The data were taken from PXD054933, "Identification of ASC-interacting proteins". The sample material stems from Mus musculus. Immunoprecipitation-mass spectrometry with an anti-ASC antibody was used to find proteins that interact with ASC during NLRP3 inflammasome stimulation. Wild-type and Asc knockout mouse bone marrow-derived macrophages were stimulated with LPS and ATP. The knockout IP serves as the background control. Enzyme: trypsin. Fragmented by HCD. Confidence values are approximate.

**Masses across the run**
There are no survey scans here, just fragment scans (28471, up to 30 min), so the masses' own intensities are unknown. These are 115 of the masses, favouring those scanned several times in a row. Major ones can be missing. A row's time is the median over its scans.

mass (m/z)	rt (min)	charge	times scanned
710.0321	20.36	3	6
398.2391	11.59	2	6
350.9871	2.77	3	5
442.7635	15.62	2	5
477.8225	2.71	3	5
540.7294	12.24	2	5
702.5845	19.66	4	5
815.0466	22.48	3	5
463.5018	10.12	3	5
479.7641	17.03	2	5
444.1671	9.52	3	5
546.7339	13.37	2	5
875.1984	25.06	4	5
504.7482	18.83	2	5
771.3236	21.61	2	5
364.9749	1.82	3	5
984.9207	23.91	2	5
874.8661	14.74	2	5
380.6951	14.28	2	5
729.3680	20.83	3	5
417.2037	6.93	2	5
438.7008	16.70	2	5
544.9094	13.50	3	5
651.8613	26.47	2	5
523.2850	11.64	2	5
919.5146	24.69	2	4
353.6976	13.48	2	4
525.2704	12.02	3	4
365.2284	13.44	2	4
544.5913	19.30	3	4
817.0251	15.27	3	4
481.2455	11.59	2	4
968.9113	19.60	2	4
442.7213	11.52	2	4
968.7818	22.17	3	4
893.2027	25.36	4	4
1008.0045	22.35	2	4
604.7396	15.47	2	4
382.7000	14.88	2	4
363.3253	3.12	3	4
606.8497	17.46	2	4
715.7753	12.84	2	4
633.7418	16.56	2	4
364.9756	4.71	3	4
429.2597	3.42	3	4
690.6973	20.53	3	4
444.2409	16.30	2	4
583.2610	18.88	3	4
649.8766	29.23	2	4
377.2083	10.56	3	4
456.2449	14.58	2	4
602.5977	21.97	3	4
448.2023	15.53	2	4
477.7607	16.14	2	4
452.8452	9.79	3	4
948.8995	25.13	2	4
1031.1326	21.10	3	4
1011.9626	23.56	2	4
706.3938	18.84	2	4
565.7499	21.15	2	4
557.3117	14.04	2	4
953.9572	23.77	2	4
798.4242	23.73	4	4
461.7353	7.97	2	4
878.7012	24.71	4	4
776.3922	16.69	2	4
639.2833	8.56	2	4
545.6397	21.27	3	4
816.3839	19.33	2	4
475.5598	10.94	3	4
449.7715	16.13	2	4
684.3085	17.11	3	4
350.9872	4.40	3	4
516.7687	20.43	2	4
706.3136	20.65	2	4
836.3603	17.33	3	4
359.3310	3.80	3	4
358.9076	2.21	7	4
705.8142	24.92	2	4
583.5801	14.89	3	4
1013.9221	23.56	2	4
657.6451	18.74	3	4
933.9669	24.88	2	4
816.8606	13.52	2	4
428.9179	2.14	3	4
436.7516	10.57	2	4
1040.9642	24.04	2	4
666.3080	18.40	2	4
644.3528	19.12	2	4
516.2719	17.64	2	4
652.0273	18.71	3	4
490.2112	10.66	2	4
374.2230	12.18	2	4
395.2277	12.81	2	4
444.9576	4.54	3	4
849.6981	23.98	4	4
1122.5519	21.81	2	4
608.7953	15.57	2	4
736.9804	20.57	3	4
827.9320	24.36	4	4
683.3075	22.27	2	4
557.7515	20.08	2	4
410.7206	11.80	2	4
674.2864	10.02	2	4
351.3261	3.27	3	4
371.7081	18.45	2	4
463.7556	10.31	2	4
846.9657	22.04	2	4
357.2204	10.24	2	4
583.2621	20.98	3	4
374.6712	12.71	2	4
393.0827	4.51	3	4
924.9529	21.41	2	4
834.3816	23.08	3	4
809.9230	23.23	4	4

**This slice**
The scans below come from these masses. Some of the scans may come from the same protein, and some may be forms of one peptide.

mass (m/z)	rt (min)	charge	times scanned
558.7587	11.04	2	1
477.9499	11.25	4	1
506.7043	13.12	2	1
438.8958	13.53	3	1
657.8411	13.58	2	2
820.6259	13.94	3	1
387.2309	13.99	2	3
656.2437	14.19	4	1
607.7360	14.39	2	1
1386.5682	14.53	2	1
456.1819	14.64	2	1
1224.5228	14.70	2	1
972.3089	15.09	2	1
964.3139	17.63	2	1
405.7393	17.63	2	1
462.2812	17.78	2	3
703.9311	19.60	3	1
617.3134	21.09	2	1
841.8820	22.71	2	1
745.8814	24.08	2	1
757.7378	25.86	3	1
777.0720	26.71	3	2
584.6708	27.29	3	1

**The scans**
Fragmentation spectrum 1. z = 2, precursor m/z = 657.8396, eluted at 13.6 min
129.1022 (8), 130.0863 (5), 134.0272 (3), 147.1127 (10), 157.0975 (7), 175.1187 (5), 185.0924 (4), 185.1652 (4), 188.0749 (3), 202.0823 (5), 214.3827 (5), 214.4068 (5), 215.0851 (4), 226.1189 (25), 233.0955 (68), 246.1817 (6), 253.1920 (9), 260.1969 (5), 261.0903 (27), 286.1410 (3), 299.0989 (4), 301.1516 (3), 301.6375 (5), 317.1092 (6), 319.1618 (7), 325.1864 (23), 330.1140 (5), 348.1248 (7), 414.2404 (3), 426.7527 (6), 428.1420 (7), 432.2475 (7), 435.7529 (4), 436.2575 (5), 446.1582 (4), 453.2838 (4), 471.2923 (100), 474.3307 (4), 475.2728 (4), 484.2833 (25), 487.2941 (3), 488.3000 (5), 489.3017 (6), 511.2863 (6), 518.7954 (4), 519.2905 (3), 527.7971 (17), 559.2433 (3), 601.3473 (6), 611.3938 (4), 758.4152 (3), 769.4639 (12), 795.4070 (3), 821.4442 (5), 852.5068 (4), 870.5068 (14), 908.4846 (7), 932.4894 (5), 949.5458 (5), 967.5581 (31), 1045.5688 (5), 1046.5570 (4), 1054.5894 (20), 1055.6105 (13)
Fragment matches:
| m/z | ion |
|---|---|
| 147.1127 | y1 +K |
| 260.1969 | y2 +L |
| 474.3307 | y4 +TL |
| 611.3938 | y5 +H |
| 769.4639 | y7 +GT |
| 870.5068 | y8 +T |
| 435.7529 | y8^2 |
| 967.5581 | y9 +P |
| 484.2833 | y9^2 |
| 1054.5894 | y10 +S |
| 527.7971 | y10^2 |
| 261.0903 | b2 +C[+58.0055]V |
| 348.1248 | b3 +S |
| 129.1022 | y1-H2O |
| 130.0863 | y1-NH3 |
| 426.7527 | y8-H2O^2 |
| 949.5458 | y9-H2O |
| 475.2728 | y9-H2O^2 |
| 518.7954 | y10-H2O^2 |
| 519.2905 | y10-NH3^2 |
| 330.1140 | b3-H2O |
| 134.0272 | a1 |
| 233.0955 | a2 |
| 157.0975 | internal SP-CO |
| 185.0924 | internal SP |
| 286.1410 | internal SPT |
First choice: C[+58.0055]VSPTGTHTLLK
Reliability: 90%
From: Progranulin (Grn, P28798)

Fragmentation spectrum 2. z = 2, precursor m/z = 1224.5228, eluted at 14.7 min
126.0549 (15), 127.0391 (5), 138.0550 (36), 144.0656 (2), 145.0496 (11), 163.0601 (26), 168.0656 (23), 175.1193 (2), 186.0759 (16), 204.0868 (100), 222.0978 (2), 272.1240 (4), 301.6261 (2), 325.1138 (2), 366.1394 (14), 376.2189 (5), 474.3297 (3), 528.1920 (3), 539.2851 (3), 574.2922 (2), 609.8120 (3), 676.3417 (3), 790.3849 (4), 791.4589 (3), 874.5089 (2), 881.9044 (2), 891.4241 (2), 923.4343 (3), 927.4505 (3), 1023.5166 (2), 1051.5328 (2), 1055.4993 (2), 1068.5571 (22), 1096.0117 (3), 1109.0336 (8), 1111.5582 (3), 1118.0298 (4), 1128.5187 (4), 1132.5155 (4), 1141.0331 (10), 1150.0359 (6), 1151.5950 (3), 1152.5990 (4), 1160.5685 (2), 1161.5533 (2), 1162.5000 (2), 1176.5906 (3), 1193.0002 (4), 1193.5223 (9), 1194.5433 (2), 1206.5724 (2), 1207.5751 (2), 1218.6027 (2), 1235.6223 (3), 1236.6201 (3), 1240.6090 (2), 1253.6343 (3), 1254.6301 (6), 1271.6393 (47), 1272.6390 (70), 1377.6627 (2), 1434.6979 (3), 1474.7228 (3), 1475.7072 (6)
Fragment matches:
| m/z | ion |
|---|---|
| 474.3297 | y4 |
| 791.4589 | y7 +TTD |
| 138.0550 | ox HexNAc fragment |
| 144.0656 | ox HexNAc fragment |
| 168.0656 | ox HexNAc-2H2O |
| 186.0759 | ox HexNAc-H2O |
| 204.0868 | ox HexNAc |
| 366.1394 | ox HexHexNAc |
| 528.1920 | ox Hex2HexNAc |
| 1068.5571 | Y0 |
| 1271.6393 | Y1 |
| 1474.7228 | Y2 |
| 1272.6390 | Y1 iso1 |
First choice: N(+1378.48)YTTDLLTK at M+1
Reliability: 90%
From: Progranulin (Grn, P28798)

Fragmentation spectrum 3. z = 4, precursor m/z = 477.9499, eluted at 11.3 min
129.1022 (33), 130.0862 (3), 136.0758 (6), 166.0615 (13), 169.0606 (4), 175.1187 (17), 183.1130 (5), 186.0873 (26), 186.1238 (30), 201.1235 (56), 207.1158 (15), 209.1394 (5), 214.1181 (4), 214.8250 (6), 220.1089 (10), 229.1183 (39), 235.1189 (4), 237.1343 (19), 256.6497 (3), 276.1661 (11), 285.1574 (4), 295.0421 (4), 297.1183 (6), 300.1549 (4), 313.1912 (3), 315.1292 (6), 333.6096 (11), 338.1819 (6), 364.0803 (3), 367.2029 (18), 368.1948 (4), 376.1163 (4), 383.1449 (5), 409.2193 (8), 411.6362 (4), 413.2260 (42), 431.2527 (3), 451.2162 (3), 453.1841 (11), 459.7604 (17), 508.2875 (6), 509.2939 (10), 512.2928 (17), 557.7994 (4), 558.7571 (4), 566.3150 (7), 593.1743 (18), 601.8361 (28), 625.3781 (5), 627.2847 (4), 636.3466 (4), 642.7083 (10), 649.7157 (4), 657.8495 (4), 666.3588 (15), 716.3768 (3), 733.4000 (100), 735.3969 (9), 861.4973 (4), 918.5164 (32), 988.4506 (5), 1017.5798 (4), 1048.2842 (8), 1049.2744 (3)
Fragment matches:
| m/z | ion |
|---|---|
| 175.1187 | y1 +R |
| 276.1661 | y2 +T |
| 413.2260 | y3 +H |
| 207.1158 | y3^2 |
| 512.2928 | y4 +V |
| 256.6497 | y4^2 |
| 625.3781 | y5 +L |
| 313.1912 | y5^2 |
| 451.2162 | y7^2 +C[+58.0055]D |
| 988.4506 | y8 +S |
| 558.7571 | y10^2 +GA |
| 627.2847 | y11^2 +H |
| 453.1841 | y15^4 |
| 237.1343 | b2 +VH |
| 642.7083 | b11^2 |
| 209.1394 | a2 |
| 338.1819 | internal VHT |
| 364.0803 | internal SC[+58.0055]D |
First choice: VHC[+58.0055]C[+58.0055]PHGASC[+58.0055]DLVHTR
Reliability: 90%
From: Progranulin (Grn, P28798)

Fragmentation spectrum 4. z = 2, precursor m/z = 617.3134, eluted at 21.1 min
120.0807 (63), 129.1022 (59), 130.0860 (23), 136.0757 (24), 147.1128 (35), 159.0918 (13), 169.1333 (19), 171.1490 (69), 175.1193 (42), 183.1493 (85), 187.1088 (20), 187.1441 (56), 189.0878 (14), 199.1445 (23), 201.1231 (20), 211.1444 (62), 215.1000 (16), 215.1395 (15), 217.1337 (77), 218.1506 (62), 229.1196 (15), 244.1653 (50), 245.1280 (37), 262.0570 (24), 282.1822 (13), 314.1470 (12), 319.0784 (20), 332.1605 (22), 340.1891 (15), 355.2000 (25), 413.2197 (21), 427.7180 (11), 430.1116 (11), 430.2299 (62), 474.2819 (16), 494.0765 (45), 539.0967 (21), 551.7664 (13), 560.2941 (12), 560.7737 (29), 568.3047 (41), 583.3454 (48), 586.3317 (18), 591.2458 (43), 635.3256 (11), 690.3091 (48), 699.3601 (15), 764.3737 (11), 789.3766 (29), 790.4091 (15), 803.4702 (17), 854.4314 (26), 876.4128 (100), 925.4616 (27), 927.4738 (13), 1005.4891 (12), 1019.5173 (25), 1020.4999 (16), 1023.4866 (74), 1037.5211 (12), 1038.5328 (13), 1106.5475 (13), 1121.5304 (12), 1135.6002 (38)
Fragment matches:
| m/z | ion |
|---|---|
| 147.1128 | y1 +K |
| 218.1506 | y2 +A |
| 430.2299 | y4 +PD |
| 591.2458 | y5 +C[+58.0055] |
| 690.3091 | y6 +V |
| 789.3766 | y7 +V |
| 876.4128 | y8 +S |
| 1023.4866 | y9 +F |
| 560.7737 | y10^2 +P |
| 211.1444 | b2 +LP |
| 129.1022 | y1-H2O |
| 130.0860 | y1-NH3 |
| 201.1231 | y2-NH3 |
| 551.7664 | y10-H2O^2 |
| 183.1493 | a2 |
| 332.1605 | internal PFS |
| 120.0807 | immonium F |
First choice: LPFSVVC[+58.0055]PDAK
Reliability: 90%
From: Progranulin (Grn, P28798)

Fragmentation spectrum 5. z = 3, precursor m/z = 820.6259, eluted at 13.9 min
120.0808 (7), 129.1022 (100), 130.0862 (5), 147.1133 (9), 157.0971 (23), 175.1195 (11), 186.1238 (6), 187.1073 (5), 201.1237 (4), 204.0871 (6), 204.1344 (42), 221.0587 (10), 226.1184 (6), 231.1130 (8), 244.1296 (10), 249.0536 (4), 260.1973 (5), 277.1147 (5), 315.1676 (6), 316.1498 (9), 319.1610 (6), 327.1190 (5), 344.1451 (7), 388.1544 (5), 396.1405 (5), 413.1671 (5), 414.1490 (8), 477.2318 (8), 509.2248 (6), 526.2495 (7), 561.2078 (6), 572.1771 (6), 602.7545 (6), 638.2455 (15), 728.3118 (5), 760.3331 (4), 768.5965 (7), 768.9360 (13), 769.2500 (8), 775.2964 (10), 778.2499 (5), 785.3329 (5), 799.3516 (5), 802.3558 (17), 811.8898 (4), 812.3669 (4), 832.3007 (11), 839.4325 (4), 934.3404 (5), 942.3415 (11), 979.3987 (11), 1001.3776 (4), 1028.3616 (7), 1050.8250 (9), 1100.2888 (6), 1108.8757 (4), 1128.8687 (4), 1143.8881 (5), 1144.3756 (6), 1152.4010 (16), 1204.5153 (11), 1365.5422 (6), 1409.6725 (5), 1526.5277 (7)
Fragment matches:
| m/z | ion |
|---|---|
| 147.1133 | y1 +K |
| 204.1344 | y2 +G |
| 319.1610 | y3 +D |
| 477.2318 | y5 +SA |
| 638.2455 | y6 +C[+58.0055] |
| 775.2964 | y7 +H |
| 388.1544 | y7^2 |
| 979.3987 | y9 +GF |
| 1204.5153 | y11 +PQ |
| 602.7545 | y11^2 |
| 1365.5422 | y12 +C[+58.0055] |
| 1526.5277 | y13 +C[+58.0055] |
| 832.3007 | y14^2 +H |
| 942.3415 | y16^2 +GY |
| 1028.3616 | y18^2 +GD |
| 1108.8757 | y19^2 +C[+58.0055] |
| 1152.4010 | y20^2 +S |
| 768.5965 | y20^3 |
| 157.0971 | b2 +GV |
| 244.1296 | b3 +S |
| 934.3404 | b9 |
| 1128.8687 | b20^2 |
| 130.0862 | y1-NH3 |
| 186.1238 | y2-H2O |
| 187.1073 | y2-NH3 |
| 1143.8881 | y20-NH3^2 |
| 226.1184 | b3-H2O |
| 129.1022 | a2 |
| 221.0587 | internal SC[+58.0055]-CO |
| 249.0536 | internal SC[+58.0055] |
| 120.0808 | immonium F |
| 768.9360 | y20^3 iso1 |
First choice: GVSC[+58.0055]GDGYHC[+58.0055]C[+58.0055]PQGFHC[+58.0055]SADGK
Reliability: 90%
From: Progranulin (Grn, P28798)

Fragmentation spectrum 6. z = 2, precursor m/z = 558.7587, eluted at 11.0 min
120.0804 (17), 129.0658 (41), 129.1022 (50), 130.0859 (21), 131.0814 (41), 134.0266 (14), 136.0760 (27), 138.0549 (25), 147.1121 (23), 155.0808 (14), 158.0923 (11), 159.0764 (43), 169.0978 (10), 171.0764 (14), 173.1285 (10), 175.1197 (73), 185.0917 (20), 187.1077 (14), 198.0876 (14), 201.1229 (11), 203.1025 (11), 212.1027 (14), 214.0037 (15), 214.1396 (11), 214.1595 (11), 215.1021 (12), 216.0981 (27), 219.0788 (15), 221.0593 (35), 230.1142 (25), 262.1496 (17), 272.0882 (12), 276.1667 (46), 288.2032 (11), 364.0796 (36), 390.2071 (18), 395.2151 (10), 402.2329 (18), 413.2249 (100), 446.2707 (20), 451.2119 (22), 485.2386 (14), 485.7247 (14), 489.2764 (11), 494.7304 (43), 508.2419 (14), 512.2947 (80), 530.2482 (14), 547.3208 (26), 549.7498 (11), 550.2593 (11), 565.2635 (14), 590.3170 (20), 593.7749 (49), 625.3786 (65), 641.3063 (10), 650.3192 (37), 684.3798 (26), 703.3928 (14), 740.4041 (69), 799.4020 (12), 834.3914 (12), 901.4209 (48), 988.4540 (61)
Compared with scan 3, this peptide measures about 792.27 Da lighter. Recurring here: scan 3's y1, y2, y3, y4, y5, y7^2 and y8.
Fragment matches:
| m/z | ion |
|---|---|
| 175.1197 | y1 +R |
| 276.1667 | y2 +T |
| 413.2249 | y3 +H |
| 512.2947 | y4 +V |
| 625.3786 | y5 +L |
| 740.4041 | y6 +D |
| 901.4209 | y7 +C[+58.0055] |
| 451.2119 | y7^2 |
| 988.4540 | y8 +S |
| 494.7304 | y8^2 |
| 530.2482 | y9^2 +A |
| 129.0658 | b2 +GA |
| 216.0981 | b3 +S |
| 158.0923 | y1-NH3 |
| 395.2151 | y3-H2O |
| 485.7247 | y8-H2O^2 |
| 198.0876 | b3-H2O |
| 549.7498 | precursor-H2O^2 |
| 131.0814 | internal AS-CO |
| 159.0764 | internal AS |
| 364.0796 | internal SC[+58.0055]D |
First choice: GASC[+58.0055]DLVHTR
Reliability: 90%
From: Progranulin (Grn, P28798)

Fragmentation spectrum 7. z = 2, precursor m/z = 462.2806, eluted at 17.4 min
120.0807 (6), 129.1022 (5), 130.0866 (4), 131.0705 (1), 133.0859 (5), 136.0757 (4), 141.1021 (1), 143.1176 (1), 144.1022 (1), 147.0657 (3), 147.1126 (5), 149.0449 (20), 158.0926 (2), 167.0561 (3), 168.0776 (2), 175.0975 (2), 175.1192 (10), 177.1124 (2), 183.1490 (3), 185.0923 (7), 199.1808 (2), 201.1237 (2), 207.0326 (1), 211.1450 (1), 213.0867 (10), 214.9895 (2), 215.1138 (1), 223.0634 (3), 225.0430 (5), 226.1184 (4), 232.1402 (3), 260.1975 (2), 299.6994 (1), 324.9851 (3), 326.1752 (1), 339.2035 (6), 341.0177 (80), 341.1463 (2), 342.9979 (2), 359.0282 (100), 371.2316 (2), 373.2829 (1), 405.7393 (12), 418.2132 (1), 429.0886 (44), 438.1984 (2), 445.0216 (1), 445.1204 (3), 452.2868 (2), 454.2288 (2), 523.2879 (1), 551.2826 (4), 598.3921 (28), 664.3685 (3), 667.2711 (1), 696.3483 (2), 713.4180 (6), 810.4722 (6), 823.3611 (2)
Fragment matches:
| m/z | ion |
|---|---|
| 147.1126 | y1 +K |
| 260.1975 | y2 +L |
| 373.2829 | y3 +I |
| 598.3921 | y5 +PQ |
| 299.6994 | y5^2 |
| 713.4180 | y6 +D |
| 810.4722 | y7 +P |
| 405.7393 | y7^2 |
| 211.1450 | b2 +LP |
| 326.1752 | b3 +D |
| 551.2826 | b5 +PQ |
| 664.3685 | b6 +I |
| 129.1022 | y1-H2O |
| 130.0866 | y1-NH3 |
| 183.1490 | a2 |
| 523.2879 | a5 |
First choice: LPDPQILK
Reliability: 99%
From: Progranulin (Grn, P28798)

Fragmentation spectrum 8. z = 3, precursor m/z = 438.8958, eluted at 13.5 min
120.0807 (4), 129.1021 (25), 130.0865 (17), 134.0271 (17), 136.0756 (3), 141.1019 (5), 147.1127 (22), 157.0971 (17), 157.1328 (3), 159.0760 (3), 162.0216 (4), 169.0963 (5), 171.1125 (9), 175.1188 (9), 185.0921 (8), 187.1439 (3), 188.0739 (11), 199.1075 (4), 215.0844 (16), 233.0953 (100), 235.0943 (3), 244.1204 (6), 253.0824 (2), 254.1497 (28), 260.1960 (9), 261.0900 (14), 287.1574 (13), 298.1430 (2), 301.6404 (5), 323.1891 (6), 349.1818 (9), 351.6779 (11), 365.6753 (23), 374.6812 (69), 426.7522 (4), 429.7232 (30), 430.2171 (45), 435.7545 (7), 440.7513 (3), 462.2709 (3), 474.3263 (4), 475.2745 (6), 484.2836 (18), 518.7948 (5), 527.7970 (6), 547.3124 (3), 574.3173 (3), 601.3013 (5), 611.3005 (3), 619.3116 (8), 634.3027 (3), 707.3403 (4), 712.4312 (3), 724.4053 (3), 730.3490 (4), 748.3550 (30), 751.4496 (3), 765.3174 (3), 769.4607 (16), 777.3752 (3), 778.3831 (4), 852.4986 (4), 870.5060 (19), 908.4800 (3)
Same neutral mass as scan 1, in a different charge state and at about the same time. Shared peaks include that scan's y1, y2, y4, y7, y8, y8^2, y9^2 and y10^2.
Fragment matches:
| m/z | ion |
|---|---|
| 147.1127 | y1 +K |
| 260.1960 | y2 +L |
| 187.1439 | y3^2 +L |
| 474.3263 | y4 +T |
| 712.4312 | y6 +TH |
| 769.4607 | y7 +G |
| 870.5060 | y8 +T |
| 435.7545 | y8^2 |
| 484.2836 | y9^2 +P |
| 323.1891 | y9^3 |
| 527.7970 | y10^2 +S |
| 261.0900 | b2 +C[+58.0055]V |
| 129.1021 | y1-H2O |
| 130.0865 | y1-NH3 |
| 751.4496 | y7-H2O |
| 852.4986 | y8-H2O |
| 426.7522 | y8-H2O^2 |
| 475.2745 | y9-H2O^2 |
| 518.7948 | y10-H2O^2 |
| 134.0271 | a1 |
| 233.0953 | a2 |
First choice: C[+58.0055]VSPTGTHTLLK
Reliability: 90%
From: Progranulin (Grn, P28798)

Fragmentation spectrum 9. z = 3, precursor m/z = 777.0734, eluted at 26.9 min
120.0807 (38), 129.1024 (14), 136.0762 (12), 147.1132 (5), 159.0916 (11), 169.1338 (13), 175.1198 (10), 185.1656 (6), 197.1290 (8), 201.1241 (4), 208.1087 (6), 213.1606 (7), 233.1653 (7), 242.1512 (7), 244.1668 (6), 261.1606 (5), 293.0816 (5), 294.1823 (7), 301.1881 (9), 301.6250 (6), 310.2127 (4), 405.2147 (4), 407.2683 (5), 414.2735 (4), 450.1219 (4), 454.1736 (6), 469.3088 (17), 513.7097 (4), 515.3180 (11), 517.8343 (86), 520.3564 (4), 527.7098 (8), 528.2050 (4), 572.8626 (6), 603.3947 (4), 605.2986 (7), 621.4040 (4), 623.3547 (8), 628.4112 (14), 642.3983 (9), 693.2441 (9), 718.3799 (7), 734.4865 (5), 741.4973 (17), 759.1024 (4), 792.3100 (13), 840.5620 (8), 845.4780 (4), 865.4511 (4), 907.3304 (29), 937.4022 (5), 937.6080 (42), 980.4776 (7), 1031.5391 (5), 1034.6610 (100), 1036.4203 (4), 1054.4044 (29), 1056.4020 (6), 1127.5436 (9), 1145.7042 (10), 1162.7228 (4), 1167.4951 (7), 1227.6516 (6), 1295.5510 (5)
Fragment matches:
| m/z | ion |
|---|---|
| 147.1132 | y1 +K |
| 244.1668 | y2 +P |
| 301.1881 | y3 +G |
| 414.2735 | y4 +L |
| 515.3180 | y5 +T |
| 628.4112 | y6 +L |
| 741.4973 | y7 +L |
| 840.5620 | y8 +V |
| 937.6080 | y9 +P |
| 469.3088 | y9^2 |
| 1034.6610 | y10 +P |
| 517.8343 | y10^2 |
| 1162.7228 | y11 +Q |
| 693.2441 | b5 |
| 792.3100 | b6 +V |
| 907.3304 | b7 +D |
| 454.1736 | b7^2 |
| 1054.4044 | b8 +F |
| 527.7098 | b8^2 |
| 1167.4951 | b9 +I |
| 1295.5510 | b10 +Q |
| 129.1024 | y1-H2O |
| 1145.7042 | y11-NH3 |
| 572.8626 | y11-H2O^2 |
| 169.1338 | internal PV-CO |
| 185.1656 | internal VL-CO |
| 197.1290 | internal PV |
| 213.1606 | internal VL |
| 233.1653 | internal FI-CO |
| 242.1512 | internal IQ |
| 261.1606 | internal FI |
| 294.1823 | internal PPV |
| 310.2127 | internal PVL |
| 407.2683 | internal PPVL |
| 120.0807 | immonium F |
First choice: TC[+58.0055]EK[+58.0055]DVDFIQPPVLLTLGPK
Reliability: 35%
Also possible: anything else (65%)
From: Progranulin (Grn, P28798), if the peptide is right

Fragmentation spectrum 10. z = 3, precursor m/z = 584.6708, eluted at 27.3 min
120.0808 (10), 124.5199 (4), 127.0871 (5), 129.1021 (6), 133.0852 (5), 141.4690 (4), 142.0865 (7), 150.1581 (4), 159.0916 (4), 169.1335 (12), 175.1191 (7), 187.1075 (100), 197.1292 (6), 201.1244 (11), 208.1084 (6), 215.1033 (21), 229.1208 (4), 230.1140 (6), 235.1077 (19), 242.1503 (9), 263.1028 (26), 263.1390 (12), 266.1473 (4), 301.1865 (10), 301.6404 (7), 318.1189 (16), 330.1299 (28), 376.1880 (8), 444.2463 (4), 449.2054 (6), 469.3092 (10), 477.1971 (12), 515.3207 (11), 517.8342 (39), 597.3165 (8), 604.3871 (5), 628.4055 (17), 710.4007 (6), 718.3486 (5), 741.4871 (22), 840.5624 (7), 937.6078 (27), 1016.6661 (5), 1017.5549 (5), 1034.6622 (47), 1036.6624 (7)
Fragment matches:
| m/z | ion |
|---|---|
| 301.1865 | y3 +GPK |
| 515.3207 | y5 +TL |
| 628.4055 | y6 +L |
| 741.4871 | y7 +L |
| 840.5624 | y8 +V |
| 937.6078 | y9 +P |
| 469.3092 | y9^2 |
| 1034.6622 | y10 +P |
| 517.8342 | y10^2 |
| 215.1033 | b2 +DV |
| 330.1299 | b3 +D |
| 477.1971 | b4 +F |
| 718.3486 | b6 +IQ |
| 129.1021 | y1-H2O |
| 187.1075 | a2 |
| 449.2054 | a4 |
| 169.1335 | internal PV-CO |
| 197.1292 | internal PV |
| 235.1077 | internal DF-CO |
| 242.1503 | internal IQ |
| 263.1028 | internal DF |
| 376.1880 | internal DFI |
| 120.0808 | immonium F |
First choice: DVDFIQPPVLLTLGPK
Reliability: 99%
From: Progranulin (Grn, P28798)

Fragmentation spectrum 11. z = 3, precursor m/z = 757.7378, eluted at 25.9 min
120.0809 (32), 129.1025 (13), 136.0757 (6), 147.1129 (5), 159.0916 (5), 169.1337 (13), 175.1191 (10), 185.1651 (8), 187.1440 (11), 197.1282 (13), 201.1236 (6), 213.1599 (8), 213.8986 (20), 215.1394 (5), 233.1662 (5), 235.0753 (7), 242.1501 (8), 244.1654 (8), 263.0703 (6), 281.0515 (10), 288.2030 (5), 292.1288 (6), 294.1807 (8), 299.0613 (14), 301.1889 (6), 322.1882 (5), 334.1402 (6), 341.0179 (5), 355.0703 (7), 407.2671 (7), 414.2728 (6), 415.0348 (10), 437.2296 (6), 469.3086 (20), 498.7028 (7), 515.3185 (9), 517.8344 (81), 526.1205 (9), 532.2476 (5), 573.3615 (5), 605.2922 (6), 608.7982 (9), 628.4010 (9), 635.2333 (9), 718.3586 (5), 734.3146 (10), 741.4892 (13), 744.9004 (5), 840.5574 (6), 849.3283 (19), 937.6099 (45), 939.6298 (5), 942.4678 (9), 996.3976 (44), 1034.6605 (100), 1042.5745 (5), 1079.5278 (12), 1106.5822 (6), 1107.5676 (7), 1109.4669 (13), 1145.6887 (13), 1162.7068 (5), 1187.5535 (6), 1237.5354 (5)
Relative to scan 10, the neutral mass is about 519.20 Da heavier. The peaks in common include that scan's y5, y6, y7, y8, y9, y9^2, y10 and y10^2. Moved by the same mass: that scan's b3 to 849.3283 (b7 here), b4 to 996.3976 (b8 here), b6 to 1237.5354 (b10 here).
Fragment matches:
| m/z | ion |
|---|---|
| 147.1129 | y1 +K |
| 244.1654 | y2 +P |
| 301.1889 | y3 +G |
| 414.2728 | y4 +L |
| 515.3185 | y5 +T |
| 628.4010 | y6 +L |
| 741.4892 | y7 +L |
| 840.5574 | y8 +V |
| 937.6099 | y9 +P |
| 469.3086 | y9^2 |
| 1034.6605 | y10 +P |
| 517.8344 | y10^2 |
| 1162.7068 | y11 +Q |
| 263.0703 | b2 +TC[+58.0055] |
| 635.2333 | b5 +EKD |
| 849.3283 | b7 +VD |
| 996.3976 | b8 +F |
| 498.7028 | b8^2 |
| 1237.5354 | b10 +IQ |
| 129.1025 | y1-H2O |
| 1145.6887 | y11-NH3 |
| 235.0753 | a2 |
| 169.1337 | internal PV-CO |
| 185.1651 | internal VL-CO |
| 187.1440 | internal LT-CO |
| 197.1282 | internal PV |
| 213.1599 | internal VL |
| 215.1394 | internal LT |
| 242.1501 | internal IQ |
| 294.1807 | internal PPV |
| 407.2671 | internal PPVL |
| 120.0809 | immonium F |
First choice: TC[+58.0055]EKDVDFIQPPVLLTLGPK
Reliability: 90%
From: Progranulin (Grn, P28798)

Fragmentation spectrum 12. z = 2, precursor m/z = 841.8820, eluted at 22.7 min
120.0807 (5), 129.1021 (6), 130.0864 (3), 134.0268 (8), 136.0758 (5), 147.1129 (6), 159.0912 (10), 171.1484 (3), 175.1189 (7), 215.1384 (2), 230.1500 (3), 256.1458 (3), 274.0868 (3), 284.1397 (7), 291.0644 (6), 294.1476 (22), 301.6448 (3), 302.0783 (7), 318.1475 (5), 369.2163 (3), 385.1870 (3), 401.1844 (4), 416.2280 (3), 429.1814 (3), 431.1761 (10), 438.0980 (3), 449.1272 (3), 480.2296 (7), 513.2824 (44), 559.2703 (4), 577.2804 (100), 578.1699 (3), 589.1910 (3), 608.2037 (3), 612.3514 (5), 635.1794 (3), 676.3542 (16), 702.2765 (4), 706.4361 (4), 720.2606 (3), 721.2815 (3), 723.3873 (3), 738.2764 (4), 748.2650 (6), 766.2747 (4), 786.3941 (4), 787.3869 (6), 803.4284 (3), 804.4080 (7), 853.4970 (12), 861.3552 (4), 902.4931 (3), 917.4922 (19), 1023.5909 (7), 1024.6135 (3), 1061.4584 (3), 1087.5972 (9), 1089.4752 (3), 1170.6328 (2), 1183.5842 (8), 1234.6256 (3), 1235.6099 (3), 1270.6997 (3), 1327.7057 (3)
Fragment matches:
| m/z | ion |
|---|---|
| 147.1129 | y1 +K |
| 294.1476 | y2 +M[+15.9949] |
| 480.2296 | y3 +W |
| 577.2804 | y4 +P |
| 676.3542 | y5 +V |
| 804.4080 | y6 +Q |
| 917.4922 | y7 +L |
| 1087.5972 | y9 +GI |
| 1234.6256 | y10 +M[+15.9949] |
| 766.2747 | b7 |
| 129.1021 | y1-H2O |
| 130.0864 | y1-NH3 |
| 230.1500 | y2-CH4SO |
| 416.2280 | y3-CH4SO |
| 513.2824 | y4-CH4SO |
| 559.2703 | y4-H2O |
| 612.3514 | y5-CH4SO |
| 787.3869 | y6-NH3 |
| 853.4970 | y7-CH4SO |
| 1170.6328 | y10-CH4SO |
| 302.0783 | b3-H2O |
| 589.1910 | b6-CH4SO |
| 635.1794 | b6-H2O |
| 702.2765 | b7-CH4SO |
| 748.2650 | b7-H2O |
| 861.3552 | b8-H2O |
| 738.2764 | a7 |
| 256.1458 | internal PW-CO |
| 284.1397 | internal PW |
| 291.0644 | internal C[+58.0055]E |
| 318.1475 | internal M[+15.9949]GI |
| 431.1761 | internal PWM[+15.9949] |
| 438.0980 | internal C[+58.0055]EM[+15.9949] |
| 159.0912 | immonium W |
First choice: GTC[+58.0055]EM[+15.9949]GILQVPWM[+15.9949]K
Reliability: 90%
From: Progranulin (Grn, P28798)

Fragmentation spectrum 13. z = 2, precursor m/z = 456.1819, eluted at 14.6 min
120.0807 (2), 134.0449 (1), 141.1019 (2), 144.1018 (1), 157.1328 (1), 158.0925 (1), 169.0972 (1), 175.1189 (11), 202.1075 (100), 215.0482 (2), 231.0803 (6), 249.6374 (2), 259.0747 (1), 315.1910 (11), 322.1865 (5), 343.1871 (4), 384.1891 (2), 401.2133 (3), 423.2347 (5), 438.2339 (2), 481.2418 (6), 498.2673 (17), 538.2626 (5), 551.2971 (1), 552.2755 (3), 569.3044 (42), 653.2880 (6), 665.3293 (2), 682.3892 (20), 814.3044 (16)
Fragment matches:
| m/z | ion |
|---|---|
| 175.1189 | y1 +R |
| 423.2347 | y3 +FT |
| 538.2626 | y4 +D |
| 653.2880 | y5 +D |
| 814.3044 | y6 +C[+58.0055] |
| 259.0747 | b2 +PC[+58.0055] |
| 158.0925 | y1-NH3 |
| 231.0803 | a2 |
| 120.0807 | immonium F |
First choice: PC[+58.0055]DDFTR
Reliability: 90%
From: Progranulin (Grn, P28798)

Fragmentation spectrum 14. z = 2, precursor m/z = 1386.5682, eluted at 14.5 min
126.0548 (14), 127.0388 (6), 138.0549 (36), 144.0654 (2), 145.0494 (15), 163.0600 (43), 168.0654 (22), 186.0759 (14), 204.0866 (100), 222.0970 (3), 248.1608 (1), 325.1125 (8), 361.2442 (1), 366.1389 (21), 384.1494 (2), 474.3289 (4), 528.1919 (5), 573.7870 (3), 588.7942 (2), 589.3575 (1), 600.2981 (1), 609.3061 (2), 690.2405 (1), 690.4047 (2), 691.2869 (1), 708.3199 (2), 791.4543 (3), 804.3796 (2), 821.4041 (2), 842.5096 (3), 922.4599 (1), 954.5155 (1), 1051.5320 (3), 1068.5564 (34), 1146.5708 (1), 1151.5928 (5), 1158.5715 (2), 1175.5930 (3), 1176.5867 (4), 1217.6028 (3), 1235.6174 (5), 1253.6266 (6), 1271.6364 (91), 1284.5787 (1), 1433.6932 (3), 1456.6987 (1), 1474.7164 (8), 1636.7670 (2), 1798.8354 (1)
Fragment matches:
| m/z | ion |
|---|---|
| 248.1608 | y2 +TK |
| 361.2442 | y3 +L |
| 474.3289 | y4 +L |
| 589.3575 | y5 +D |
| 690.4047 | y6 +T |
| 791.4543 | y7 +T |
| 954.5155 | y8 +Y |
| 708.3199 | b6 |
| 821.4041 | b7 +L |
| 922.4599 | b8 +T |
| 804.3796 | b7-NH3 |
| 138.0549 | ox HexNAc fragment |
| 144.0654 | ox HexNAc fragment |
| 168.0654 | ox HexNAc-2H2O |
| 186.0759 | ox HexNAc-H2O |
| 204.0866 | ox HexNAc |
| 366.1389 | ox HexHexNAc |
| 528.1919 | ox Hex2HexNAc |
| 1068.5564 | Y0 |
| 1271.6364 | Y1 |
| 1474.7164 | Y2 |
| 1636.7670 | Y3 |
| 1798.8354 | Y4 |
First choice: N(+1702.58)YTTDLLTK at M+1
Reliability: 90%
From: Progranulin (Grn, P28798)

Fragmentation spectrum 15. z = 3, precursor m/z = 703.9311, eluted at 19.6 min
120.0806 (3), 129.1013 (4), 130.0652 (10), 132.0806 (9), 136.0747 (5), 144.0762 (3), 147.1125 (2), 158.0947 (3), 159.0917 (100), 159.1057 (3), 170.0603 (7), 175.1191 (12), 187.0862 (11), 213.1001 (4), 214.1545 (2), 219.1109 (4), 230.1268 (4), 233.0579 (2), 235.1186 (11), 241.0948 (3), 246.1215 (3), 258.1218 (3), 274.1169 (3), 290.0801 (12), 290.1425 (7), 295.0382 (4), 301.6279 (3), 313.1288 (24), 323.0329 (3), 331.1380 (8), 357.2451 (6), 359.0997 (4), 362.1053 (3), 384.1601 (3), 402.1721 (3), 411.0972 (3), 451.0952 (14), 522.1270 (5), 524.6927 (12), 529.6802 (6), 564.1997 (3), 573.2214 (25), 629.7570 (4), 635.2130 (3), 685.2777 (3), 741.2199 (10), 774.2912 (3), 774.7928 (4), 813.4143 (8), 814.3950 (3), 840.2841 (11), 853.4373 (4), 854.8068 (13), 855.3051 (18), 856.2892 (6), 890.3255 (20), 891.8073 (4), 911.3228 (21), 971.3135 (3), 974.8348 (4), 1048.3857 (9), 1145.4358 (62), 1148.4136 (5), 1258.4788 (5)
Fragment matches:
| m/z | ion |
|---|---|
| 175.1191 | y1 +R |
| 290.1425 | y2 +D |
| 741.2199 | y5 +C[+58.0055]C[+58.0055]E |
| 840.2841 | y6 +V |
| 911.3228 | y7 +A |
| 1048.3857 | y8 +H |
| 524.6927 | y8^2 |
| 1145.4358 | y9 +P |
| 573.2214 | y9^2 |
| 629.7570 | y10^2 +L |
| 774.2912 | y12^2 +C[+58.0055]Q |
| 854.8068 | y13^2 +C[+58.0055] |
| 890.3255 | y14^2 +A |
| 331.1380 | b3 +GSW |
| 402.1721 | b4 +A |
| 685.2777 | b12^2 |
| 158.0947 | y1-NH3 |
| 362.1053 | y5-H2O^2 |
| 974.8348 | y15-NH3^2 |
| 313.1288 | b3-H2O |
| 384.1601 | b4-H2O |
| 230.1268 | internal WA-CO |
| 233.0579 | internal AC[+58.0055] |
| 235.1186 | internal PH |
| 246.1215 | internal SW-CO |
| 258.1218 | internal WA |
| 274.1169 | internal SW |
| 290.0801 | internal C[+58.0055]Q |
| 451.0952 | internal C[+58.0055]C[+58.0055]Q |
| 159.0917 | immonium W |
| 774.7928 | y12^2 iso1 |
| 855.3051 | y13^2 iso1 |
First choice: GSWAC[+58.0055]C[+58.0055]QLPHAVC[+58.0055]C[+58.0055]EDR
Reliability: 90%
From: Progranulin (Grn, P28798)

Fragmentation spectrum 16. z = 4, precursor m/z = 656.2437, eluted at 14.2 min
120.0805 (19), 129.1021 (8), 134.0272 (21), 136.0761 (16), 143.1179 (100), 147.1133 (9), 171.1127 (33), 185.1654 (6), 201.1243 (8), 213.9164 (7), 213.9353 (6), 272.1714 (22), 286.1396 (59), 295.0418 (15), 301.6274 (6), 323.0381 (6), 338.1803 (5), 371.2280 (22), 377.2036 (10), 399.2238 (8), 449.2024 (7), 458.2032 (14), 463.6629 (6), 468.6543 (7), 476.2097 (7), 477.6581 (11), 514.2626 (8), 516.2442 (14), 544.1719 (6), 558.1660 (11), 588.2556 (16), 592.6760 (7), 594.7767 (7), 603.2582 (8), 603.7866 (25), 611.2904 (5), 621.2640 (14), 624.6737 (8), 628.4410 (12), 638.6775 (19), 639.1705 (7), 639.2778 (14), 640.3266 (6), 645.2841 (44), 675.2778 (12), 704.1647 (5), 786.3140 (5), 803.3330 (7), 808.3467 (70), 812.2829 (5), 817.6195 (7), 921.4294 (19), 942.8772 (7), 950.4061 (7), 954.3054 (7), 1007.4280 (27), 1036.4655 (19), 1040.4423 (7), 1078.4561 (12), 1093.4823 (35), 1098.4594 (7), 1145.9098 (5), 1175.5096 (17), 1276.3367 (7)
Fragment matches:
| m/z | ion |
|---|---|
| 147.1133 | y1 +K |
| 377.2036 | y3 +TE |
| 514.2626 | y4 +H |
| 675.2778 | y5 +C[+58.0055] |
| 803.3330 | y6 +Q |
| 950.4061 | y7 +F |
| 1007.4280 | y8 +G |
| 1078.4561 | y9 +A |
| 1175.5096 | y10 +P |
| 588.2556 | y10^2 |
| 942.8772 | y15^2 |
| 817.6195 | y19^3 |
| 171.1127 | b2 +AV |
| 129.1021 | y1-H2O |
| 786.3140 | y6-NH3 |
| 143.1179 | a2 |
| 120.0805 | immonium F |
First choice: AVC[+58.0055]C[+58.0055]EDHIHC[+58.0055]C[+58.0055]PAGFQC[+58.0055]HTEK at M+1
Reliability: 90%
From: Progranulin (Grn, P28798)

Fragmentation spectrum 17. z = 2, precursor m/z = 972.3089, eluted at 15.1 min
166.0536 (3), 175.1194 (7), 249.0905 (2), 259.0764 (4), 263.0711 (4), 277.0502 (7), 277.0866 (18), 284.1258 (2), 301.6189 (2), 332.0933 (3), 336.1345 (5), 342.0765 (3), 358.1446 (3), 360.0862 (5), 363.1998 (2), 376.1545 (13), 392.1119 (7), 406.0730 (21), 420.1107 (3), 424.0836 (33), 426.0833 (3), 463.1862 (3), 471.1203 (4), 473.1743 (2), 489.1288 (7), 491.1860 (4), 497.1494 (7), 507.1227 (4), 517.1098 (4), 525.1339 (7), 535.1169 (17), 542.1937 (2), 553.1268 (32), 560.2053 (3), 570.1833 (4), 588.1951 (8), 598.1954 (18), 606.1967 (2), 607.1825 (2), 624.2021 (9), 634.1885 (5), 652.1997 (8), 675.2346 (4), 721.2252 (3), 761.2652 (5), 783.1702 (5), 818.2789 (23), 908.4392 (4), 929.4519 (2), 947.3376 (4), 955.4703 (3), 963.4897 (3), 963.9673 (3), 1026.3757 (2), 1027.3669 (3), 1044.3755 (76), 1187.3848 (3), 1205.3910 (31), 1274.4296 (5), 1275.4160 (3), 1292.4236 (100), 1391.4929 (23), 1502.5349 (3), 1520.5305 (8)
Fragment matches:
| m/z | ion |
|---|---|
| 175.1194 | y1 +R |
| 336.1345 | y2 +C[+58.0055] |
| 497.1494 | y3 +C[+58.0055] |
| 598.1954 | y4 +T |
| 761.2652 | y5 +Y |
| 818.2789 | y6 +G |
| 1044.3755 | y8 +PE |
| 1205.3910 | y9 +C[+58.0055] |
| 1292.4236 | y10 +S |
| 1391.4929 | y11 +V |
| 1520.5305 | y12 +E |
| 277.0502 | b2 +C[+58.0055]D |
| 424.0836 | b3 +M[+15.9949] |
| 553.1268 | b4 +E |
| 652.1997 | b5 +V |
| 1026.3757 | y8-H2O |
| 1187.3848 | y9-H2O |
| 1502.5349 | y12-H2O |
| 360.0862 | b3-CH4SO |
| 406.0730 | b3-H2O |
| 489.1288 | b4-CH4SO |
| 535.1169 | b4-H2O |
| 588.1951 | b5-CH4SO |
| 634.1885 | b5-H2O |
| 675.2346 | b6-CH4SO |
| 721.2252 | b6-H2O |
| 525.1339 | a4 |
| 624.2021 | a5 |
| 249.0905 | internal M[+15.9949]E-CO |
| 259.0764 | internal C[+58.0055]P |
| 263.0711 | internal DM[+15.9949] |
| 277.0866 | internal M[+15.9949]E |
| 284.1258 | internal PEG |
| 358.1446 | internal M[+15.9949]EV-H2O |
| 376.1545 | internal M[+15.9949]EV |
| 392.1119 | internal DM[+15.9949]E |
| 463.1862 | internal M[+15.9949]EVS |
First choice: C[+58.0055]DM[+15.9949]EVSC[+58.0055]PEGYTC[+58.0055]C[+58.0055]R
Reliability: 90%
From: Progranulin (Grn, P28798)

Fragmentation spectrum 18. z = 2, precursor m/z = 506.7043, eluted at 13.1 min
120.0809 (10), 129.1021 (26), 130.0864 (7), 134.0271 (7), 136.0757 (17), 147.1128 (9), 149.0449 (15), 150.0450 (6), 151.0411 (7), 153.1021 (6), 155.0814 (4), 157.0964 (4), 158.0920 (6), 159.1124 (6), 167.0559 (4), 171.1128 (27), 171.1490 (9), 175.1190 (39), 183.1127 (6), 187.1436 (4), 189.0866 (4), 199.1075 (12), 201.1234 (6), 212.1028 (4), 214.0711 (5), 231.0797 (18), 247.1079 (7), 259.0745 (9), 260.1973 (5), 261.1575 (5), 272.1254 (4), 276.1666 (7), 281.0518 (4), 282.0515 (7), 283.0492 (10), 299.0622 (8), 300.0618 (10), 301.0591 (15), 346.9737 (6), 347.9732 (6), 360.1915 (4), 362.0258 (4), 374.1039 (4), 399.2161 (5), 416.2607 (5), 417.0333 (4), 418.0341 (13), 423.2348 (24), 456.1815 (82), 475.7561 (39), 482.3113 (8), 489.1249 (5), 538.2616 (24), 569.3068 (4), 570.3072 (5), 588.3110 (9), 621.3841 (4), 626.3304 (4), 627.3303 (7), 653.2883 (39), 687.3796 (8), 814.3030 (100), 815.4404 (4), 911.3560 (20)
Relative to scan 13, the neutral mass is about 101.04 Da heavier. The peaks in common include that scan's y1, y3, y4, y5 and y6.
Fragment matches:
| m/z | ion |
|---|---|
| 175.1190 | y1 +R |
| 276.1666 | y2 +T |
| 423.2348 | y3 +F |
| 538.2616 | y4 +D |
| 653.2883 | y5 +D |
| 814.3030 | y6 +C[+58.0055] |
| 911.3560 | y7 +P |
| 456.1815 | y7^2 |
| 199.1075 | b2 +TP |
| 158.0920 | y1-NH3 |
| 171.1128 | a2 |
| 231.0797 | internal PC[+58.0055]-CO |
| 259.0745 | internal PC[+58.0055] |
| 374.1039 | internal PC[+58.0055]D |
| 489.1249 | internal PC[+58.0055]DD |
| 120.0809 | immonium F |
First choice: TPC[+58.0055]DDFTR
Reliability: 90%
From: Progranulin (Grn, P28798)

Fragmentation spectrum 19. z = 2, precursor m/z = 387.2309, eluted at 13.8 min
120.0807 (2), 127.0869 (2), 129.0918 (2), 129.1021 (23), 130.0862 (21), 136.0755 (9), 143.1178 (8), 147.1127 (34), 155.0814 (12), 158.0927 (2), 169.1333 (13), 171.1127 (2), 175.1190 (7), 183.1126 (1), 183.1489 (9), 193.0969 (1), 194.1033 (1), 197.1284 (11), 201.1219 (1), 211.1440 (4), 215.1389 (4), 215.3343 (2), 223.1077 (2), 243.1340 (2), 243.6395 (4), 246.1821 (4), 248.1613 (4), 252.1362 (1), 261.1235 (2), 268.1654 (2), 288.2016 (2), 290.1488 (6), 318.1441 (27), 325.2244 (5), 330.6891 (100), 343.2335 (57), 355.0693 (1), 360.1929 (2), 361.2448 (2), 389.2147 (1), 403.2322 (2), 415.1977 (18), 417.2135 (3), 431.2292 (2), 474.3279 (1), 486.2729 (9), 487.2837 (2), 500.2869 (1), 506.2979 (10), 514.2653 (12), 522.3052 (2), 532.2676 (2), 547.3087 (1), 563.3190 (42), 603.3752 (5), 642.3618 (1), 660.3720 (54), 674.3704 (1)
Fragment matches:
| m/z | ion |
|---|---|
| 147.1127 | y1 +K |
| 246.1821 | y2 +V |
| 343.2335 | y3 +P |
| 506.2979 | y4 +Y |
| 563.3190 | y5 +G |
| 660.3720 | y6 +P |
| 330.6891 | y6^2 |
| 211.1440 | b2 +LP |
| 268.1654 | b3 +G |
| 431.2292 | b4 +Y |
| 129.1021 | y1-H2O |
| 130.0862 | y1-NH3 |
| 325.2244 | y3-H2O |
| 183.1489 | a2 |
| 403.2322 | a4 |
| 127.0869 | internal PG-CO |
| 155.0814 | internal PG |
| 169.1333 | internal PV-CO |
| 197.1284 | internal PV |
| 261.1235 | internal YP |
| 318.1441 | internal PGY |
| 360.1929 | internal YPV |
| 415.1977 | internal PGYP |
| 417.2135 | internal GYPV |
| 514.2653 | internal PGYPV |
| 136.0755 | immonium Y |
First choice: LPGYPVK
Reliability: 99%
From: Progranulin (Grn, P28798)

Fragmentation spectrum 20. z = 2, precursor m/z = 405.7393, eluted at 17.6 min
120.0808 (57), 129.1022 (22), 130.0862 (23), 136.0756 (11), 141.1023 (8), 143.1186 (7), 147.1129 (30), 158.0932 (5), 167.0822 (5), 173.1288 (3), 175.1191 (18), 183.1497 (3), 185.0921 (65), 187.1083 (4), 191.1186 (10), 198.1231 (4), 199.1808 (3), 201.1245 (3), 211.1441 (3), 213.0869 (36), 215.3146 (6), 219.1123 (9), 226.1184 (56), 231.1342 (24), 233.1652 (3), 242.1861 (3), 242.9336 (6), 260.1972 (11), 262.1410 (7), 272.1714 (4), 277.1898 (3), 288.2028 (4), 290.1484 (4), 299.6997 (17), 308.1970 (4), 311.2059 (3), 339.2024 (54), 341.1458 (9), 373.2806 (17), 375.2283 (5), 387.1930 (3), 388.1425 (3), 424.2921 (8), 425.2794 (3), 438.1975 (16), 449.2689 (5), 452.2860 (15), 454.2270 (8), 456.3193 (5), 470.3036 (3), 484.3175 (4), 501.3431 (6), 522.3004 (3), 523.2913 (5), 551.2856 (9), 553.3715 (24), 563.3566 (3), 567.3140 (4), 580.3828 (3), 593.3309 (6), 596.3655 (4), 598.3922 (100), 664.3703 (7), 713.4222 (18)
Relative to scan 7, the neutral mass is about 113.08 Da lighter. Shared peaks include scan 7's y1, y2, y3, y5, y5^2 and y6. Moved by the same mass: scan 7's b3 to 213.0869 (b2 here), b5 to 438.1975 (b4 here), b6 to 551.2856 (b5 here).
Fragment matches:
| m/z | ion |
|---|---|
| 147.1129 | y1 +K |
| 260.1972 | y2 +L |
| 373.2806 | y3 +I |
| 501.3431 | y4 +Q |
| 598.3922 | y5 +P |
| 299.6997 | y5^2 |
| 713.4222 | y6 +D |
| 213.0869 | b2 +PD |
| 438.1975 | b4 +PQ |
| 551.2856 | b5 +I |
| 664.3703 | b6 +L |
| 129.1022 | y1-H2O |
| 130.0862 | y1-NH3 |
| 242.1861 | y2-H2O |
| 484.3175 | y4-NH3 |
| 185.0921 | a2 |
| 523.2913 | a5 |
| 198.1231 | internal PQ-CO |
| 226.1184 | internal PQ |
| 339.2024 | internal PQI |
| 341.1458 | internal DPQ |
| 452.2860 | internal PQIL |
| 454.2270 | internal DPQI |
First choice: PDPQILK
Reliability: 99%
From: Progranulin (Grn, P28798)

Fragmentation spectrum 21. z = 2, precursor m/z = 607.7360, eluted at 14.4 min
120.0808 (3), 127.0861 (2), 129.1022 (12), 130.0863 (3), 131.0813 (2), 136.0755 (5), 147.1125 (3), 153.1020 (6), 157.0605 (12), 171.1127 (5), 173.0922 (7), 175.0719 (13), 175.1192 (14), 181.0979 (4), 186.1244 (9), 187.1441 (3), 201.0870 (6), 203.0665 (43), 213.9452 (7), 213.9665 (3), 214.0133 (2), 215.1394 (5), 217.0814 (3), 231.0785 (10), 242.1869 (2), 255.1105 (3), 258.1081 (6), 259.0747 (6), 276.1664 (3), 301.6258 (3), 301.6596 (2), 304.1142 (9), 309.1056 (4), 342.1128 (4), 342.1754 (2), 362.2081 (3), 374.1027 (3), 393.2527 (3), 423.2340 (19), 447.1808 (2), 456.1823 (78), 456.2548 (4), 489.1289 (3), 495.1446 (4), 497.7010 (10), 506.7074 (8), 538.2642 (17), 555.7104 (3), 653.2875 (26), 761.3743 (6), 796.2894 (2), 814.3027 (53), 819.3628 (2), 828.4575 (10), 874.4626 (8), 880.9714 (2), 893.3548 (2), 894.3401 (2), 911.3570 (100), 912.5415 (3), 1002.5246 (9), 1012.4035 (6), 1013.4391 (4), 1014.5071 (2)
Against scan 18, this peptide measures about 202.06 Da heavier. Recurring here: scan 18's y1, y2, y3, y4, y5, y6, y7 and y7^2.
Fragment matches:
| m/z | ion |
|---|---|
| 175.1192 | y1 +R |
| 276.1664 | y2 +T |
| 423.2340 | y3 +F |
| 538.2642 | y4 +D |
| 653.2875 | y5 +D |
| 814.3027 | y6 +C[+58.0055] |
| 911.3570 | y7 +P |
| 456.1823 | y7^2 |
| 1012.4035 | y8 +T |
| 506.7074 | y8^2 |
| 203.0665 | b2 +SD |
| 304.1142 | b3 +T |
| 796.2894 | y6-H2O |
| 893.3548 | y7-H2O |
| 447.1808 | y7-H2O^2 |
| 497.7010 | y8-H2O^2 |
| 555.7104 | y9-NH3^2 |
| 175.0719 | a2 |
| 217.0814 | internal DT |
| 231.0785 | internal PC[+58.0055]-CO |
| 259.0747 | internal PC[+58.0055] |
| 374.1027 | internal PC[+58.0055]D |
| 489.1289 | internal PC[+58.0055]DD |
| 120.0808 | immonium F |
First choice: SDTPC[+58.0055]DDFTR
Reliability: 90%
From: Progranulin (Grn, P28798)

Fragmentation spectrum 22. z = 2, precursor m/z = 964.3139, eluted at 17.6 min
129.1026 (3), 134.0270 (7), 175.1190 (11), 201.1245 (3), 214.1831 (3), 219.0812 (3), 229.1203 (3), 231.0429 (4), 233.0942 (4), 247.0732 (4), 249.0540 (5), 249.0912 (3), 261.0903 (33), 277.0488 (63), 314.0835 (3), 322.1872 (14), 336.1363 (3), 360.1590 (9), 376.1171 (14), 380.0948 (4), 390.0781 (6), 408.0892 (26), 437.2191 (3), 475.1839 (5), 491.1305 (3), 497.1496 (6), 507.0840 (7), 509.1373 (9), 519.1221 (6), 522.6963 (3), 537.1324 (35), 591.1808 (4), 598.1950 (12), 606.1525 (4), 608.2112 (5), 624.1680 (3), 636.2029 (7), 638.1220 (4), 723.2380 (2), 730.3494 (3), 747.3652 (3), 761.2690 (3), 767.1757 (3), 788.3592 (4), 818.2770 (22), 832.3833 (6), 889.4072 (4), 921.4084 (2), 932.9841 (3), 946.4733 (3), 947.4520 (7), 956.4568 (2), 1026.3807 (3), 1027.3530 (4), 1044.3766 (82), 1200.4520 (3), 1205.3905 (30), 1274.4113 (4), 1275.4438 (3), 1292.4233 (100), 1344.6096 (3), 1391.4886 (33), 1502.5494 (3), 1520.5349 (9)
Against scan 17, this peptide measures about 15.99 Da lighter. The peaks in common include scan 17's y4, y5, y6, y8, y9, y10, y11 and y12. Shifted by that mass: scan 17's b3 to 408.0892, b4 to 537.1324, b5 to 636.2029.
Fragment matches:
| m/z | ion |
|---|---|
| 175.1190 | y1 +R |
| 336.1363 | y2 +C[+58.0055] |
| 497.1496 | y3 +C[+58.0055] |
| 598.1950 | y4 +T |
| 761.2690 | y5 +Y |
| 818.2770 | y6 +G |
| 1044.3766 | y8 +PE |
| 522.6963 | y8^2 |
| 1205.3905 | y9 +C[+58.0055] |
| 1292.4233 | y10 +S |
| 1391.4886 | y11 +V |
| 1520.5349 | y12 +E |
| 277.0488 | b2 +C[+58.0055]D |
| 408.0892 | b3 +M |
| 537.1324 | b4 +E |
| 636.2029 | b5 +V |
| 723.2380 | b6 +S |
| 1027.3530 | y8-NH3 |
| 1274.4113 | y10-H2O |
| 390.0781 | b3-H2O |
| 519.1221 | b4-H2O |
| 134.0270 | a1 |
| 249.0540 | a2 |
| 380.0948 | a3 |
| 509.1373 | a4 |
| 201.1245 | internal EV-CO |
| 219.0812 | internal DM-CO |
| 229.1203 | internal EV |
| 233.0942 | internal ME-CO |
| 247.0732 | internal DM |
| 261.0903 | internal ME |
| 360.1590 | internal MEV |
| 376.1171 | internal DME |
| 475.1839 | internal DMEV |
First choice: C[+58.0055]DMEVSC[+58.0055]PEGYTC[+58.0055]C[+58.0055]R
Reliability: 90%
From: Progranulin (Grn, P28798)

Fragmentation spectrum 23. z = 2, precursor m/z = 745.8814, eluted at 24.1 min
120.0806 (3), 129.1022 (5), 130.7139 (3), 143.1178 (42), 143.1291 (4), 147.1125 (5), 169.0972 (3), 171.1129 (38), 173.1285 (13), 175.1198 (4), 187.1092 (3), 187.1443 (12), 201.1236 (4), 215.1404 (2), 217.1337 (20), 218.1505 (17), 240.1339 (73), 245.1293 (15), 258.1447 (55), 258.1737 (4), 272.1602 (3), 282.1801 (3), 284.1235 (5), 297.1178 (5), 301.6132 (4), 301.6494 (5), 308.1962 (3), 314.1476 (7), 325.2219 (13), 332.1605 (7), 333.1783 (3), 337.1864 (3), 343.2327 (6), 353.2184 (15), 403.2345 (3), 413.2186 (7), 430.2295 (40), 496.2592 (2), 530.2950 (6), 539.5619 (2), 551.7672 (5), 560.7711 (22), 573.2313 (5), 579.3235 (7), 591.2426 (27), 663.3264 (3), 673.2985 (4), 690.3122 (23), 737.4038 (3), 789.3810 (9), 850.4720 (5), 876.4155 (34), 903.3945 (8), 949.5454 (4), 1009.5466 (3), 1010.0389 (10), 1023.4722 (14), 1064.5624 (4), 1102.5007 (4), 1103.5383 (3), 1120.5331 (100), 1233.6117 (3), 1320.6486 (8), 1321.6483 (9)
Relative to scan 4, this peptide measures about 257.14 Da heavier. Shared peaks include that scan's y2, y4, y5, y6, y7, y8, y9 and y10^2.
Fragment matches:
| m/z | ion |
|---|---|
| 147.1125 | y1 +K |
| 218.1505 | y2 +A |
| 333.1783 | y3 +D |
| 430.2295 | y4 +P |
| 591.2426 | y5 +C[+58.0055] |
| 690.3122 | y6 +V |
| 789.3810 | y7 +V |
| 876.4155 | y8 +S |
| 1023.4722 | y9 +F |
| 1120.5331 | y10 +P |
| 560.7711 | y10^2 |
| 1233.6117 | y11 +L |
| 1320.6486 | y12 +S |
| 171.1129 | b2 +AV |
| 258.1447 | b3 +S |
| 129.1022 | y1-H2O |
| 201.1236 | y2-NH3 |
| 573.2313 | y5-H2O |
| 551.7672 | y10-H2O^2 |
| 240.1339 | b3-H2O |
| 353.2184 | b4-H2O |
| 143.1178 | a2 |
| 169.0972 | internal VS-H2O |
| 187.1092 | internal VS |
| 217.1337 | internal PF-CO |
| 245.1293 | internal PF |
| 284.1235 | internal PDA |
| 314.1476 | internal PFS-H2O |
| 332.1605 | internal PFS |
| 530.2950 | internal PFSVV |
| 120.0806 | immonium F |
| 1321.6483 | y12 iso1 |
First choice: AVSLPFSVVC[+58.0055]PDAK
Reliability: 90%
From: Progranulin (Grn, P28798)

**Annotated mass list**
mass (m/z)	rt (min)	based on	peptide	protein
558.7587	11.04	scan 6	GASC[+58.0055]DLVHTR	Grn
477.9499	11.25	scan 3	VHC[+58.0055]C[+58.0055]PHGASC[+58.0055]DLVHTR	Grn
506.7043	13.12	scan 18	TPC[+58.0055]DDFTR	Grn
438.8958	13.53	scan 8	C[+58.0055]VSPTGTHTLLK	Grn
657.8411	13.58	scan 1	C[+58.0055]VSPTGTHTLLK	Grn
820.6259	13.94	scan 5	GVSC[+58.0055]GDGYHC[+58.0055]C[+58.0055]PQGFHC[+58.0055]SADGK	Grn
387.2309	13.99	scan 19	LPGYPVK	Grn
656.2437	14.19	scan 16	AVC[+58.0055]C[+58.0055]EDHIHC[+58.0055]C[+58.0055]PAGFQC[+58.0055]HTEK at M+1	Grn
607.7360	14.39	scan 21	SDTPC[+58.0055]DDFTR	Grn
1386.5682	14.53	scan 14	N(+1702.58)YTTDLLTK at M+1	Grn
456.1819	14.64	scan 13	PC[+58.0055]DDFTR	Grn
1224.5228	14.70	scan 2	N(+1378.48)YTTDLLTK at M+1	Grn
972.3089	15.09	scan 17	C[+58.0055]DM[+15.9949]EVSC[+58.0055]PEGYTC[+58.0055]C[+58.0055]R	Grn
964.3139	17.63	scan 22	C[+58.0055]DMEVSC[+58.0055]PEGYTC[+58.0055]C[+58.0055]R	Grn
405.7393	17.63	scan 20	PDPQILK	Grn
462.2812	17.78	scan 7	LPDPQILK	Grn
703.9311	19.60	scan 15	GSWAC[+58.0055]C[+58.0055]QLPHAVC[+58.0055]C[+58.0055]EDR	Grn
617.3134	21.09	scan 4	LPFSVVC[+58.0055]PDAK	Grn
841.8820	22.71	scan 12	GTC[+58.0055]EM[+15.9949]GILQVPWM[+15.9949]K	Grn
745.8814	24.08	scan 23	AVSLPFSVVC[+58.0055]PDAK	Grn
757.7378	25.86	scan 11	TC[+58.0055]EKDVDFIQPPVLLTLGPK	Grn
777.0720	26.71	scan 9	TC[+58.0055]EK[+58.0055]DVDFIQPPVLLTLGPK (only a guess)	Grn, if the peptide is right
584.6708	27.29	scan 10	DVDFIQPPVLLTLGPK	Grn

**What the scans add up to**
- Scans 1, 2, 3, 4, 5, 6, 7, 8, 10, 11, 12, 13, 14, 15, 16, 17, 18, 19, 20, 21, 22 and 23: 19 peptides of Progranulin (Grn, P28798). These scans cover residues 89-110, 161-188, 198-211, 263-278, 282-296, 310-344, 352-369, 460-476 and 492-511 of its 589 residues. Scan 9 may belong here too.